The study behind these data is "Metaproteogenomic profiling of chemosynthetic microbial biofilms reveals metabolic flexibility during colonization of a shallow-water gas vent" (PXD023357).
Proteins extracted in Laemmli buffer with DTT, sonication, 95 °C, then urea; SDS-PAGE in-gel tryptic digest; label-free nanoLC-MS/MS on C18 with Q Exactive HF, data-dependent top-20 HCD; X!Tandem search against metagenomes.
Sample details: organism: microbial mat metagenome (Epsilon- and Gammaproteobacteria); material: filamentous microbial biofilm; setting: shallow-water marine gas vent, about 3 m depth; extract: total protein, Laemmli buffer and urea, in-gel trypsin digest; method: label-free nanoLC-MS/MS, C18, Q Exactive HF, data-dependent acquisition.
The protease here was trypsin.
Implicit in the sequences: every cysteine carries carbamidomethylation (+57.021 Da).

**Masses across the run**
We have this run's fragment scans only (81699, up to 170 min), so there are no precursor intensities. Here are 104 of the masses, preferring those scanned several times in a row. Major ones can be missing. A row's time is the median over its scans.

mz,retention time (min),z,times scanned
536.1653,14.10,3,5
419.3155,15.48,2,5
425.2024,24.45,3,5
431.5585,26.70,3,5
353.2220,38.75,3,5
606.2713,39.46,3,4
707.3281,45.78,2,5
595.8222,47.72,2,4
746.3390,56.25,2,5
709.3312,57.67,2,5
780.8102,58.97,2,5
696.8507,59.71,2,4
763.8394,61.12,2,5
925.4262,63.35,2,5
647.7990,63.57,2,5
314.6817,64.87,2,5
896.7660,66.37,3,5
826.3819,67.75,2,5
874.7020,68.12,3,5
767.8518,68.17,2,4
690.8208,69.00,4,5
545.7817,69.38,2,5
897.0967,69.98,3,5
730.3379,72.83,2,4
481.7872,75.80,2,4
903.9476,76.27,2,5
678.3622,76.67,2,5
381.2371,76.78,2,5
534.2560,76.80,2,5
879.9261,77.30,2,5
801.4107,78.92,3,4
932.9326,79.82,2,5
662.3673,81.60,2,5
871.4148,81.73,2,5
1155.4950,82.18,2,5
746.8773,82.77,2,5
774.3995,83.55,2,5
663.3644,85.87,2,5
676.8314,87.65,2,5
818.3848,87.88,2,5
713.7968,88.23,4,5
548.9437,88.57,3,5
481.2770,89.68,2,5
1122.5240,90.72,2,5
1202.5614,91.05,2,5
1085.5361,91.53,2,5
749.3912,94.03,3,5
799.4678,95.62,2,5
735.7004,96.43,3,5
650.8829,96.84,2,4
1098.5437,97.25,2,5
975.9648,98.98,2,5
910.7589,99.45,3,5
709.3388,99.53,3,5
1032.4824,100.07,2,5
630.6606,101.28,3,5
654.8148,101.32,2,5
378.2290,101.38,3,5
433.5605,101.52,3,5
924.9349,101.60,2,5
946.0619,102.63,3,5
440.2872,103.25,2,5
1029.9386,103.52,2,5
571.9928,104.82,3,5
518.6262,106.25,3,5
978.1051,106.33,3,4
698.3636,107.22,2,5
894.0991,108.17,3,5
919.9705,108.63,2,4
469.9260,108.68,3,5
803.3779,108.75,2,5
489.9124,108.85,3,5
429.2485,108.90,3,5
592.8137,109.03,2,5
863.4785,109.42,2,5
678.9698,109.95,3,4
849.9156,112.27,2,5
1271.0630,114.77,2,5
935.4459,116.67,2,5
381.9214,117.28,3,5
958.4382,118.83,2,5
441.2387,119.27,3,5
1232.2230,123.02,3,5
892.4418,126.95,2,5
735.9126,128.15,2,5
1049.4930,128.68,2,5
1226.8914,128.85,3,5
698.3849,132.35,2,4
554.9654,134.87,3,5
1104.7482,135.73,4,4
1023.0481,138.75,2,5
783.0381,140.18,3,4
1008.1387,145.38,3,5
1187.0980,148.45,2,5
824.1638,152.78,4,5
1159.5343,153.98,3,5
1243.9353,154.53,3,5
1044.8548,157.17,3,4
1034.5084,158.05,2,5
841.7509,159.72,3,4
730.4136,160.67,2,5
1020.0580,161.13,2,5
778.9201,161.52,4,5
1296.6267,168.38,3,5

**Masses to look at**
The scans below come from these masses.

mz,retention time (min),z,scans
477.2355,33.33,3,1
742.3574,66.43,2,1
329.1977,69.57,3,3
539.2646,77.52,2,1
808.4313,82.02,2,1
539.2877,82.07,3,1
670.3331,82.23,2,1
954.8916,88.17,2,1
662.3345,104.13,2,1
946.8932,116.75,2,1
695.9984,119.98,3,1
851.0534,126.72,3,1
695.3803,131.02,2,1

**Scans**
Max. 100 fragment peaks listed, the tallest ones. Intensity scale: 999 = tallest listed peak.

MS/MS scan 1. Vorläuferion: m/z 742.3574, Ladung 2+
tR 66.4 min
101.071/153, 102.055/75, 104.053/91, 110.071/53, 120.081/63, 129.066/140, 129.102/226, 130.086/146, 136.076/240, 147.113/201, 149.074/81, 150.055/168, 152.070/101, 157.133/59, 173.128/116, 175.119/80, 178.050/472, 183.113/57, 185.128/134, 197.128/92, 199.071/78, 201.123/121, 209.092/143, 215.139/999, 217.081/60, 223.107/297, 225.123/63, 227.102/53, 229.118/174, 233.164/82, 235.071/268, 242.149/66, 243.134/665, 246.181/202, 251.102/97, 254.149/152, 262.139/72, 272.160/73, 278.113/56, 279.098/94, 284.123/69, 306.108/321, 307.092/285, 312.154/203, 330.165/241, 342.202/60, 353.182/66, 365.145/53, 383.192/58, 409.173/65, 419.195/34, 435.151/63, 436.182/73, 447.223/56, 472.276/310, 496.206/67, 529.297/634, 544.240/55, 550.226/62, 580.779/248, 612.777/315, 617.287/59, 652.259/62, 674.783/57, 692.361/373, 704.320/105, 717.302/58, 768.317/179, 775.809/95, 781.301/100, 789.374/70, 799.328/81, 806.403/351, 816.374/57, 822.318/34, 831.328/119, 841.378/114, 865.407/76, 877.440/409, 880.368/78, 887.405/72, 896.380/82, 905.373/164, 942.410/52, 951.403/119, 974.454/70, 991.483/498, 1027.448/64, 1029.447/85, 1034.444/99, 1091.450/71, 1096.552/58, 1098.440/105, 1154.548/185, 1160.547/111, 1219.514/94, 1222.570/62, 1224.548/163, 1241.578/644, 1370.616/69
Suggested sequence: LESYNANYGPEVK
Conf.: near certain, 99%
Next best: n/a
Peaks accounted for: 147.113 (y1), 246.181 (y2), 472.276 (y4), 529.297 (y5), 692.361 (y6), 806.403 (y7), 877.440 (y8), 991.483 (y9), 1154.548 (y10), 1241.578 (y11), 1370.616 (y12), 243.134 (b2), 330.165 (b3), 129.102 (y1-H2O), 130.086 (y1-NH3), 789.374 (y7-NH3), 974.454 (y9-NH3), 1224.548 (y11-NH3), 612.777 (y11-NH3++), 225.123 (b2-H2O), 312.154 (b3-H2O), 215.139 (a2), 199.071 (int(ES-H2O)), 201.123 (int(EV-CO)), 209.092 (int(PE-H2O)), 217.081 (int(ES)), 223.107 (int(SY-CO)), 227.102 (int(PE)), 229.118 (int(EV)), 251.102 (int(SY)), 278.113 (int(YN)), 284.123 (int(GPE)), 365.145 (int(SYN)), 383.192 (int(GPEV)), 436.182 (int(SYNA)), 102.055 (imm E), 136.076 (imm Y)

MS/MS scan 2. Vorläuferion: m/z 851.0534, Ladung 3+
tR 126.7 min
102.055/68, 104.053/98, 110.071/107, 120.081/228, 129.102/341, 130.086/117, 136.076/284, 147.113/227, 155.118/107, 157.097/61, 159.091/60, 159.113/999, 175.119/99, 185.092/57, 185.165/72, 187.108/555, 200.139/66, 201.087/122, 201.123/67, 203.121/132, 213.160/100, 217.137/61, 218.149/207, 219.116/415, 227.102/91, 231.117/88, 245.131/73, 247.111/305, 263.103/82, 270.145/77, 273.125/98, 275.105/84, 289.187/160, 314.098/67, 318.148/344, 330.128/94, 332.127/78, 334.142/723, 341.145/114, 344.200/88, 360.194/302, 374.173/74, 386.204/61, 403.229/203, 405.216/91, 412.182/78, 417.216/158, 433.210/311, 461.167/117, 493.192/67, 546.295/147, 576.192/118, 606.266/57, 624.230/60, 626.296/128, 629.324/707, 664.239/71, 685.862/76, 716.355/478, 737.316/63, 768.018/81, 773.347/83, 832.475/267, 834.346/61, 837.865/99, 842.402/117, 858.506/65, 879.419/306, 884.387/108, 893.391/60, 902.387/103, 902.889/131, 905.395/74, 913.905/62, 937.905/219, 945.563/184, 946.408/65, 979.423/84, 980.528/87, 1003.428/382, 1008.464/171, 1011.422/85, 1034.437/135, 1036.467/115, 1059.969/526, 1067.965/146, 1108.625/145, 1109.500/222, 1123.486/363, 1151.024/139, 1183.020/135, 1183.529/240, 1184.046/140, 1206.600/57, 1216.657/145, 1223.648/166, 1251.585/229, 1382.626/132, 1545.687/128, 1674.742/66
Suggested sequence: unknown

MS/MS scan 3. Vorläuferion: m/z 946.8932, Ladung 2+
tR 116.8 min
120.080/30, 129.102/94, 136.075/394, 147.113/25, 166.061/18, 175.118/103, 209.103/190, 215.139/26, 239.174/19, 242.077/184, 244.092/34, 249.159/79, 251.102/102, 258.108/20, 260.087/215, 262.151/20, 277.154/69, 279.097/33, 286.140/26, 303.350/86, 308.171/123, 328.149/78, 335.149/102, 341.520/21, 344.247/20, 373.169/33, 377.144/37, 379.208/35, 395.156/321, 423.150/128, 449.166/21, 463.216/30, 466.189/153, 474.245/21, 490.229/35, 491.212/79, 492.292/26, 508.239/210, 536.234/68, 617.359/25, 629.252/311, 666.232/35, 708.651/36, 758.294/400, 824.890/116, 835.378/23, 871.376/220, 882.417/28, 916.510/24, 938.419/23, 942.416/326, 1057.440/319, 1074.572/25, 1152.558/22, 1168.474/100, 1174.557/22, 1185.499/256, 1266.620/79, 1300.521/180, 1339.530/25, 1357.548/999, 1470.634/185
Suggested sequence: GSDYLGDQDAIEFM(ox)CR
Conf.: near certain, 99%
Next best: n/a
Peaks accounted for: 175.118 (y1), 335.149 (y2), 629.252 (y4), 758.294 (y5), 871.376 (y6), 942.416 (y7), 1057.440 (y8), 1185.499 (y9), 1300.521 (y10), 1357.548 (y11), 1470.634 (y12), 260.087 (b3), 423.150 (b4), 536.234 (b5), 1168.474 (y9-NH3), 1339.530 (y11-H2O), 242.077 (b3-H2O), 395.156 (a4), 508.239 (a5), 244.092 (int(DQ)), 249.159 (int(YL-CO)), 251.102 (int(DY-CO)), 277.154 (int(YL)), 279.097 (int(DY)), 286.140 (int(LGD)), 120.080 (imm F), 136.075 (imm Y)

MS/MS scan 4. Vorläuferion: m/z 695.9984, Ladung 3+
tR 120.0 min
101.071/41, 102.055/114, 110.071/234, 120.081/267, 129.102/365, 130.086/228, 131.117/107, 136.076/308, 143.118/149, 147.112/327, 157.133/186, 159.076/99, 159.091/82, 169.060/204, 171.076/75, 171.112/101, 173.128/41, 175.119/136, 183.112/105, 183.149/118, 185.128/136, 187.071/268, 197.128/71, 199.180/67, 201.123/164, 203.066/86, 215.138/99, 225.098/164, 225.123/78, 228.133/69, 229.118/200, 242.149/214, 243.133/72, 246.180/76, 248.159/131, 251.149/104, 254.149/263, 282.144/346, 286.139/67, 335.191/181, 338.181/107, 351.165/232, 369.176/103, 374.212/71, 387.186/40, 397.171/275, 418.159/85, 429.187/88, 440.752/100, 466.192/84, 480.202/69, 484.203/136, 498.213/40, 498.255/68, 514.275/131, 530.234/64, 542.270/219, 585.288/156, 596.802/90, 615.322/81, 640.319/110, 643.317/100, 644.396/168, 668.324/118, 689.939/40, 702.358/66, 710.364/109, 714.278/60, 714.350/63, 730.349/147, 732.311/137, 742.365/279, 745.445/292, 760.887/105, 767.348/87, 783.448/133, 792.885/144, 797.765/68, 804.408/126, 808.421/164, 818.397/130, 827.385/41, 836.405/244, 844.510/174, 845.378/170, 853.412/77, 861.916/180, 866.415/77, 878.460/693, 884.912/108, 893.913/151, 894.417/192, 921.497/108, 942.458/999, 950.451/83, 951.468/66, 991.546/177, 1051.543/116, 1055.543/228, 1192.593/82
Suggested sequence: EGLDSTGFSHLPIM(ox)SYSTK
Conf.: near certain, 99%
Next best: n/a
Peaks accounted for: 147.112 (y1), 248.159 (y2), 335.191 (y3), 498.255 (y4), 585.288 (y5), 942.458 (y8), 1055.543 (y9), 1192.593 (y10), 596.802 (y10++), 640.319 (y11++), 742.365 (y13++), 792.885 (y14++), 836.405 (y15++), 893.913 (y16++), 950.451 (y17++), 187.071 (b2), 129.102 (y1-H2O), 130.086 (y1-NH3), 668.324 (y6-CH4SO), 827.385 (y7-H2O), 878.460 (y8-CH4SO), 991.546 (y9-CH4SO), 710.364 (y13-CH4SO++), 760.887 (y14-CH4SO++), 804.408 (y15-CH4SO++), 861.916 (y16-CH4SO++), 884.912 (y16-H2O++), 169.060 (b2-H2O), 282.144 (b3-H2O), 397.171 (b4-H2O), 484.203 (b5-H2O), 102.055 (a1), 159.076 (a2), 143.118 (int(GL-CO)), 171.112 (int(GL)), 201.123 (int(LD-CO)), 203.066 (int(DS)), 225.098 (int(SH)), 229.118 (int(LD)), 251.149 (int(HL)), 286.139 (int(GLD)), 338.181 (int(SHL)), 429.187 (int(GFSH)), 110.071 (imm H), 120.081 (imm F), 136.076 (imm Y), 894.417 (y16++ isotope)

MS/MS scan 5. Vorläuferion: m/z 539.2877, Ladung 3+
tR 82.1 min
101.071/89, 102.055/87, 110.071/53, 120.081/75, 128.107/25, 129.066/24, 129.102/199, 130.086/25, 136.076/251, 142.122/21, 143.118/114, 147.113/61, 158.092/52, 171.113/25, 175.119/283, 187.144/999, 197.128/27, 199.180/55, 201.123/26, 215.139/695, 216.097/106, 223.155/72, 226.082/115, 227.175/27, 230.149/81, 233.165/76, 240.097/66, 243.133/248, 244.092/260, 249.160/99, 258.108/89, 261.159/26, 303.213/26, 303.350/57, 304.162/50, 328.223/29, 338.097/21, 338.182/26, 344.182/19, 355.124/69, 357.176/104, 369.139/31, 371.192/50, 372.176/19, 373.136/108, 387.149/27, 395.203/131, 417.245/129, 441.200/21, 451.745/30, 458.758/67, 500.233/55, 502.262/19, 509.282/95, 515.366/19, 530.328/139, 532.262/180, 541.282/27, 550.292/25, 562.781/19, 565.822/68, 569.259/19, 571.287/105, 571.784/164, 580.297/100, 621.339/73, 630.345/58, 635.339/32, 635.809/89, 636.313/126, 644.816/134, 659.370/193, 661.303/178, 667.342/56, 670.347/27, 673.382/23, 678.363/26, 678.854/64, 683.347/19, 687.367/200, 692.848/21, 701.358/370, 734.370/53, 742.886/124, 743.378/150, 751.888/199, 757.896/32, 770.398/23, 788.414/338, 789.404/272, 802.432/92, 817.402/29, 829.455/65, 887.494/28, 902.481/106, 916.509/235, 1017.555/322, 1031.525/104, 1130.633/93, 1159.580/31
Suggested sequence: IENELTKEEILER
Conf.: near certain, 99%
Next best: n/a
Peaks accounted for: 175.119 (y1), 304.162 (y2), 417.245 (y3), 530.328 (y4), 659.370 (y5), 788.414 (y6), 916.509 (y7), 458.758 (y7++), 1017.555 (y8), 509.282 (y8++), 1130.633 (y9), 565.822 (y9++), 630.345 (y10++), 687.367 (y11++), 751.888 (y12++), 243.133 (b2), 357.176 (b3), 158.092 (y1-NH3), 770.398 (y6-H2O), 621.339 (y10-H2O++), 678.363 (y11-H2O++), 678.854 (y11-NH3++), 742.886 (y12-H2O++), 743.378 (y12-NH3++), 215.139 (a2), 344.182 (int(ELT)), 355.124 (int(ENE-H2O)), 372.176 (int(EEI)), 373.136 (int(ENE)), 102.055 (imm E)

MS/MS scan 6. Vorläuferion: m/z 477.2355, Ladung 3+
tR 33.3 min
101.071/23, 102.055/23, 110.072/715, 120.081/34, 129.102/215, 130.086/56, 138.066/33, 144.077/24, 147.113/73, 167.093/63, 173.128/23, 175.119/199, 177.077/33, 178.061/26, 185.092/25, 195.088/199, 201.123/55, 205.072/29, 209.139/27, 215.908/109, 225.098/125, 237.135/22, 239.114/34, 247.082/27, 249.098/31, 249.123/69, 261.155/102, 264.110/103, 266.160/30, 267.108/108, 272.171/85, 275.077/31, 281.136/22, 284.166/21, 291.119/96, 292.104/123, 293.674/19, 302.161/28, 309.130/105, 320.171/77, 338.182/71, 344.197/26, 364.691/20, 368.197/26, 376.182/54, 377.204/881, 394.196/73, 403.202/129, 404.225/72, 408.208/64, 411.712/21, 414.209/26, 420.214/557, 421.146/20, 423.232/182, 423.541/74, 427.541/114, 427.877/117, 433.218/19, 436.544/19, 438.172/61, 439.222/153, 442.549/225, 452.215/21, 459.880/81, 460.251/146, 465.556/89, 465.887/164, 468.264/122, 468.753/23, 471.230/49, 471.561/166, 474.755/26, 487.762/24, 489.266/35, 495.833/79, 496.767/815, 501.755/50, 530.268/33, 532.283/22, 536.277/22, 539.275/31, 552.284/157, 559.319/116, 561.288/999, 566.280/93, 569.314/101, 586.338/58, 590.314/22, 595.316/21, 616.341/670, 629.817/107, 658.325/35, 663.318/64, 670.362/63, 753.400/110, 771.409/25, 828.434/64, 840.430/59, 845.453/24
Suggested sequence: NGHEFGTTTGRPR
Conf.: near certain, 99%
Next best: n/a
Peaks accounted for: 175.119 (y1), 272.171 (y2), 586.338 (y5), 293.674 (y5++), 344.197 (y6++), 845.453 (y8), 423.232 (y8++), 496.767 (y9++), 561.288 (y10++), 629.817 (y11++), 420.214 (y11+++), 658.325 (y12++), 439.222 (y12+++), 309.130 (b3), 438.172 (b4), 468.264 (y4-NH3), 569.314 (y5-NH3), 670.362 (y6-NH3), 771.409 (y7-NH3), 828.434 (y8-NH3), 487.762 (y9-H2O++), 552.284 (y10-H2O++), 291.119 (b3-H2O), 292.104 (b3-NH3), 421.146 (b4-NH3), 144.077 (a2), 281.136 (a3), 471.230 (parent-H2O+++), 471.561 (parent-NH3+++), 167.093 (int(GH-CO)), 195.088 (int(GH)), 239.114 (int(HE-CO)), 249.098 (int(HE-H2O)), 267.108 (int(HE)), 102.055 (imm E), 110.072 (imm H), 120.081 (imm F)

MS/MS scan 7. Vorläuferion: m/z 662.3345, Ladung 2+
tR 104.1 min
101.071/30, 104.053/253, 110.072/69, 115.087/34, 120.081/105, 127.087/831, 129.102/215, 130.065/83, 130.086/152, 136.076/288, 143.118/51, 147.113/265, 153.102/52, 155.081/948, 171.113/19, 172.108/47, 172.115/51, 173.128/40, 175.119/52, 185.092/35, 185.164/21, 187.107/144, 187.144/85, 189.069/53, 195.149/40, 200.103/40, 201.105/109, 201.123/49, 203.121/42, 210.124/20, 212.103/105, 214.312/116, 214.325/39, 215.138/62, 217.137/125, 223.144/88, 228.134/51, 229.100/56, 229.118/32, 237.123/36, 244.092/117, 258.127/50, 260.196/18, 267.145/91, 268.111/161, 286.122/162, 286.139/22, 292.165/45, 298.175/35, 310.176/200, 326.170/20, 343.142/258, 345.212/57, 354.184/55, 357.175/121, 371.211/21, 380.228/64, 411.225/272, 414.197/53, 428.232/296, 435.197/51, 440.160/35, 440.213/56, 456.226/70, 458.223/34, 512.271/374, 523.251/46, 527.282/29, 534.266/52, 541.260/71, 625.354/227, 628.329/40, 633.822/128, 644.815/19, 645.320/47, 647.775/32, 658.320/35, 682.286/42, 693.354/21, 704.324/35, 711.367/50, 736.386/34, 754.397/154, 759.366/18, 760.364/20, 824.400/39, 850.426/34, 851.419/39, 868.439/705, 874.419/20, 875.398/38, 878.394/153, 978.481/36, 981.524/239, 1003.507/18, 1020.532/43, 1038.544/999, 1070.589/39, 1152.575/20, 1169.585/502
Suggested sequence: GPMGINELTTYK
Conf.: near certain, 99%
Next best: n/a
Peaks accounted for: 147.113 (y1), 310.176 (y2), 411.225 (y3), 512.271 (y4), 625.354 (y5), 754.397 (y6), 868.439 (y7), 981.524 (y8), 1038.544 (y9), 1169.585 (y10), 633.822 (y11++), 155.081 (b2), 286.122 (b3), 343.142 (b4), 456.226 (b5), 129.102 (y1-H2O), 130.086 (y1-NH3), 292.165 (y2-H2O), 736.386 (y6-H2O), 850.426 (y7-H2O), 851.419 (y7-NH3), 1020.532 (y9-H2O), 268.111 (b3-H2O), 682.286 (b7-NH3), 127.087 (a2), 258.127 (a3), 428.232 (a5), 143.118 (int(GI-CO)), 171.113 (int(GI)), 187.144 (int(LT-CO)), 189.069 (int(MG)), 201.105 (int(PM-CO)), 215.138 (int(LT)), 228.134 (int(IN)), 229.100 (int(PM)), 244.092 (int(NE)), 357.175 (int(INE)), 414.197 (int(GINE)), 458.223 (int(NELT)), 104.053 (imm M), 136.076 (imm Y)

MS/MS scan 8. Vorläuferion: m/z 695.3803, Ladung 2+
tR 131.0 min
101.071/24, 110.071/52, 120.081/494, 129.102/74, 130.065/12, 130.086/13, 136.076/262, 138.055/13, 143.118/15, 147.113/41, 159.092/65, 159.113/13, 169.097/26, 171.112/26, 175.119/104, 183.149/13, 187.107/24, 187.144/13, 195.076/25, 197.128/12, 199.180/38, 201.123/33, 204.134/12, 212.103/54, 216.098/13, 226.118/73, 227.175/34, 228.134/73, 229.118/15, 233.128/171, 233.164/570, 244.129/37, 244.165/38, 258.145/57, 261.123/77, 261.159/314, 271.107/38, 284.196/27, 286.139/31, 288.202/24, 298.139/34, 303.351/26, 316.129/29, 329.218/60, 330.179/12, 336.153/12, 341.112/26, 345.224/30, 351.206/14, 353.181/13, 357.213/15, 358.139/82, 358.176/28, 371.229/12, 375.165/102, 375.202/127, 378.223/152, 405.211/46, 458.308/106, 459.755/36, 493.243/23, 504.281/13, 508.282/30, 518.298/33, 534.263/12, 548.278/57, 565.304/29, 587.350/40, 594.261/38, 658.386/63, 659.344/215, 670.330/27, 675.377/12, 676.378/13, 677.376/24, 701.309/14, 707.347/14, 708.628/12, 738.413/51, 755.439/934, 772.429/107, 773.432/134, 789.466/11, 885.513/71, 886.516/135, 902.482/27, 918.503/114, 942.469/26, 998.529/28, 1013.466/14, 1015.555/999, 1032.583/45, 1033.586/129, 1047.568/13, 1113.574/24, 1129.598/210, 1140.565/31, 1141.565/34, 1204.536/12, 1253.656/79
Suggested sequence: FLNPYPAELGLR
Conf.: near certain, 99%
Next best: n/a
Peaks accounted for: 175.119 (y1), 288.202 (y2), 345.224 (y3), 458.308 (y4), 587.350 (y5), 658.386 (y6), 755.439 (y7), 378.223 (y7++), 918.503 (y8), 459.755 (y8++), 1015.555 (y9), 508.282 (y9++), 1129.598 (y10), 565.304 (y10++), 261.159 (b2), 375.202 (b3), 738.413 (y7-NH3), 998.529 (y9-NH3), 358.176 (b3-NH3), 233.164 (a2), 143.118 (int(LG-CO)), 169.097 (int(PA)), 171.112 (int(LG)), 212.103 (int(NP)), 228.134 (int(LN)), 233.128 (int(PY-CO)), 261.123 (int(PY)), 284.196 (int(LGL)), 298.139 (int(PAE)), 375.165 (int(NPY)), 120.081 (imm F), 136.076 (imm Y)

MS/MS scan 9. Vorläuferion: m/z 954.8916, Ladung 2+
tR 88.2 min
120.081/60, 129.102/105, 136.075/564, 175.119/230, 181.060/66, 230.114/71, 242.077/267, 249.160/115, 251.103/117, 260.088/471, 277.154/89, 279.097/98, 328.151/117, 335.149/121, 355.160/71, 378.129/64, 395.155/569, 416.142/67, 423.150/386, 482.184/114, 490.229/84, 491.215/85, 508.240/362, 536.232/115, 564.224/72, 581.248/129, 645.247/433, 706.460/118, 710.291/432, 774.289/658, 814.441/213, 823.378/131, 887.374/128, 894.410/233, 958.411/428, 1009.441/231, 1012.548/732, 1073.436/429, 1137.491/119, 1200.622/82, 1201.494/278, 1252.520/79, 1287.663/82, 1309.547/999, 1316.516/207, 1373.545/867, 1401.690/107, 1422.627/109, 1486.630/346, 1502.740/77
Compared with scan 3, this peptide measures about 16.00 Da heavier. Shared peaks include that scan's b3, b4, b5, y1 and y2. Moved by the same mass: that scan's y4 to 645.247, y5 to 774.289, y6 to 887.374, y7 to 958.411, y8 to 1073.436.
Suggested sequence: GSDYLGDQDAIEFM(diox)CR
Conf.: very likely, 90%
Next best: n/a
Peaks accounted for: 175.119 (y1), 335.149 (y2), 645.247 (y4), 774.289 (y5), 887.374 (y6), 958.411 (y7), 1073.436 (y8), 1201.494 (y9), 1316.516 (y10), 1373.545 (y11), 1486.630 (y12), 260.088 (b3), 423.150 (b4), 536.232 (b5), 242.077 (b3-H2O), 395.155 (a4), 508.240 (a5), 249.160 (int(YL-CO)), 251.103 (int(DY-CO)), 277.154 (int(YL)), 279.097 (int(DY)), 416.142 (int(GDQD)), 120.081 (imm F), 136.075 (imm Y)

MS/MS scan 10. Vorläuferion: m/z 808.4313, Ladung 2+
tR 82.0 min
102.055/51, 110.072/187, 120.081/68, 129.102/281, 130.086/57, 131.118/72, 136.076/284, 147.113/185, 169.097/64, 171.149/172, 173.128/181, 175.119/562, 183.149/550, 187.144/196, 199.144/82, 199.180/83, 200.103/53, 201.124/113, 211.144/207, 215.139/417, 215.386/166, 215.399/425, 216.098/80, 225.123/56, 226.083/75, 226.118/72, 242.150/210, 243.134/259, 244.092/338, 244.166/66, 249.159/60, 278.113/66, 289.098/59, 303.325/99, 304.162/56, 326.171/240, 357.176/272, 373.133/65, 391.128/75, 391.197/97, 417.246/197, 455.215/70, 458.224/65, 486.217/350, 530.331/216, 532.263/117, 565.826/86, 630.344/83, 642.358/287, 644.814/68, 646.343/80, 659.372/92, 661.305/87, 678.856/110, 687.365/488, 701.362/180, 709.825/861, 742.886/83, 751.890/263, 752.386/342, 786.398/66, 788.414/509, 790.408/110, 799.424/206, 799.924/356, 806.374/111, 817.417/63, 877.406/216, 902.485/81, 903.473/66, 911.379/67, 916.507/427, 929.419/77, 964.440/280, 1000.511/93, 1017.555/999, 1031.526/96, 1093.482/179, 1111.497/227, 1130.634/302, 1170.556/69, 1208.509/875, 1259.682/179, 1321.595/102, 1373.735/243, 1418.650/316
Same neutral mass as scan 5, at another charge and at about the same time. The peaks in common include that scan's y6, y7, y8, y9, y9++, y10++, y11++ and y12++.
Suggested sequence: IENELTKEEILER
Conf.: near certain, 99%
Next best: n/a
Peaks accounted for: 175.119 (y1), 304.162 (y2), 417.246 (y3), 530.331 (y4), 659.372 (y5), 788.414 (y6), 916.507 (y7), 1017.555 (y8), 1130.634 (y9), 565.826 (y9++), 1259.682 (y10), 630.344 (y10++), 1373.735 (y11), 687.365 (y11++), 751.890 (y12++), 243.134 (b2), 357.176 (b3), 486.217 (b4), 678.856 (y11-NH3++), 742.886 (y12-H2O++), 225.123 (b2-H2O), 215.139 (a2), 458.224 (a4), 799.424 (parent-H2O++), 216.098 (int(EN-CO)), 226.083 (int(EN-H2O)), 244.092 (int(EN)), 373.133 (int(ENE)), 102.055 (imm E), 752.386 (y12++ isotope), 799.924 (parent-H2O++ isotope)

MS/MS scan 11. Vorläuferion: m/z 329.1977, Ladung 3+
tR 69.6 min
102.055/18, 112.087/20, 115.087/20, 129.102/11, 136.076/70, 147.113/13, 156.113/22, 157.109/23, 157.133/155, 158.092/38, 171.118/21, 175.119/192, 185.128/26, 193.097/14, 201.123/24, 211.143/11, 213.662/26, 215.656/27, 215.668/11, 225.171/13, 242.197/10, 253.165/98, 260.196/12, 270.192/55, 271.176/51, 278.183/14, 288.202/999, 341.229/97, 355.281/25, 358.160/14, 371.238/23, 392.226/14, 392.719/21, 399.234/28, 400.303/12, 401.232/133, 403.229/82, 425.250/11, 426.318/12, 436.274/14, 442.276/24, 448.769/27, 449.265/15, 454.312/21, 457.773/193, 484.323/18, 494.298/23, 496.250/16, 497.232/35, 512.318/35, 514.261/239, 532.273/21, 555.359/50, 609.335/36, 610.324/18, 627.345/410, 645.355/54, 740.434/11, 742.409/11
Suggested sequence: ALRLEDIR
Conf.: toss-up, 50%
Next best: ALRLEDLR (toss-up, 50%)
I/L variants: identical fragment masses.
Fragments explained for the leading candidate: 175.119 (y1), 288.202 (y2), 403.229 (y3), 532.273 (y4), 645.355 (y5), 401.232 (y6++), 457.773 (y7++), 185.128 (b2), 341.229 (b3), 171.118 (b3++), 454.312 (b4), 157.109 (y1-H2O), 158.092 (y1-NH3), 270.192 (y2-H2O), 271.176 (y2-NH3), 514.261 (y4-H2O), 627.345 (y5-H2O), 392.226 (y6-H2O++), 392.719 (y6-NH3++), 448.769 (y7-H2O++), 449.265 (y7-NH3++), 157.133 (a2), 426.318 (a4), 358.160 (int(LED)), 399.234 (int(RLE)), 512.318 (int(LRLE)), 102.055 (imm E), 112.087 (imm R-NH3)

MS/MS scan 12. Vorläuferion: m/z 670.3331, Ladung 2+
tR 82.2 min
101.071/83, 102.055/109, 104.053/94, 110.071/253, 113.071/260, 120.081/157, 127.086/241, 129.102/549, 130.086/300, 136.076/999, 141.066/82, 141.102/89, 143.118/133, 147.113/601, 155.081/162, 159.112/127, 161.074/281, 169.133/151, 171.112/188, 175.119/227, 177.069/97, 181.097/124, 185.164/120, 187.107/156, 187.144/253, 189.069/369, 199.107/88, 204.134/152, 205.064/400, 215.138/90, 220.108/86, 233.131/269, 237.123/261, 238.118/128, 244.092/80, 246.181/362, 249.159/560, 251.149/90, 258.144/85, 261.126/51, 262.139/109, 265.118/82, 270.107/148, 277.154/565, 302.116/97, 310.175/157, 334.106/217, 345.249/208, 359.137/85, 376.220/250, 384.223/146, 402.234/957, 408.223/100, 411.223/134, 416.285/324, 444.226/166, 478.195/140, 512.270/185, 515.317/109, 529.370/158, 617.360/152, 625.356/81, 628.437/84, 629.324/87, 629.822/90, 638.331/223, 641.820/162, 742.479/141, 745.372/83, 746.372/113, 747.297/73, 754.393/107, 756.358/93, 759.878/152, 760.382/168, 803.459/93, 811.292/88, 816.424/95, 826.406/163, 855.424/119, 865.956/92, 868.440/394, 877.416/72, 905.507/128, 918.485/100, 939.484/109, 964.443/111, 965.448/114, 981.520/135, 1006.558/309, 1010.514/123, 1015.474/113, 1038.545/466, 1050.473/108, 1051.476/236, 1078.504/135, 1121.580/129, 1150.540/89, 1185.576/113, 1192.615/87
Compared with scan 7, this peptide measures about 16.00 Da heavier. The peaks in common include that scan's y2, y3, y4, y5, y6, y7, y8 and y9. Shifted by that mass, divided by the ion's charge: scan 7's b3 to 302.116, b4 to 359.137, y10 to 1185.576, y11++ to 641.820.
Suggested sequence: GPM(ox)GINELTTYK
Conf.: near certain, 99%
Next best: n/a
Peaks accounted for: 147.113 (y1), 310.175 (y2), 411.223 (y3), 512.270 (y4), 625.356 (y5), 754.393 (y6), 868.440 (y7), 981.520 (y8), 1038.545 (y9), 1185.576 (y10), 641.820 (y11++), 155.081 (b2), 302.116 (b3), 359.137 (b4), 129.102 (y1-H2O), 130.086 (y1-NH3), 1121.580 (y10-CH4SO), 238.118 (b3-CH4SO), 408.223 (b5-CH4SO), 127.086 (a2), 638.331 (parent-CH4SO++), 102.055 (imm E), 104.053 (imm M), 136.076 (imm Y)

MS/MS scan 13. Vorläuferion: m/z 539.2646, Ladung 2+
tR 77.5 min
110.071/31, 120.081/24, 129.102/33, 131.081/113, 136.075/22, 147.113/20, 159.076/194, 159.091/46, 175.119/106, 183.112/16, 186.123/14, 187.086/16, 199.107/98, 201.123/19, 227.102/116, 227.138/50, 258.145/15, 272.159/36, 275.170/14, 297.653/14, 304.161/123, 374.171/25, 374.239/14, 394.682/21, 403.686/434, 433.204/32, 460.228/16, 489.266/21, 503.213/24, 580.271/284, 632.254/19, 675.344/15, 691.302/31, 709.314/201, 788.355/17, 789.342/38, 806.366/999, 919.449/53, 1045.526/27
Suggested sequence: no confident match

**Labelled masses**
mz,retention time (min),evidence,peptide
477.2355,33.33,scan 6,NGHEFGTTTGRPR
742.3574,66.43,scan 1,LESYNANYGPEVK
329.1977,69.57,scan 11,ALRLEDIR (I or L uncertain)
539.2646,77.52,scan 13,unlabelled
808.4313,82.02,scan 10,IENELTKEEILER
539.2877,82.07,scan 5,IENELTKEEILER
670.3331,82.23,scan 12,GPM(ox)GINELTTYK
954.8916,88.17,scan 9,GSDYLGDQDAIEFM(diox)CR
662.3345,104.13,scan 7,GPMGINELTTYK
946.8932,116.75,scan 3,GSDYLGDQDAIEFM(ox)CR
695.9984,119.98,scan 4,EGLDSTGFSHLPIM(ox)SYSTK
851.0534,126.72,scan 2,unlabelled
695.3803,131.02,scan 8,FLNPYPAELGLR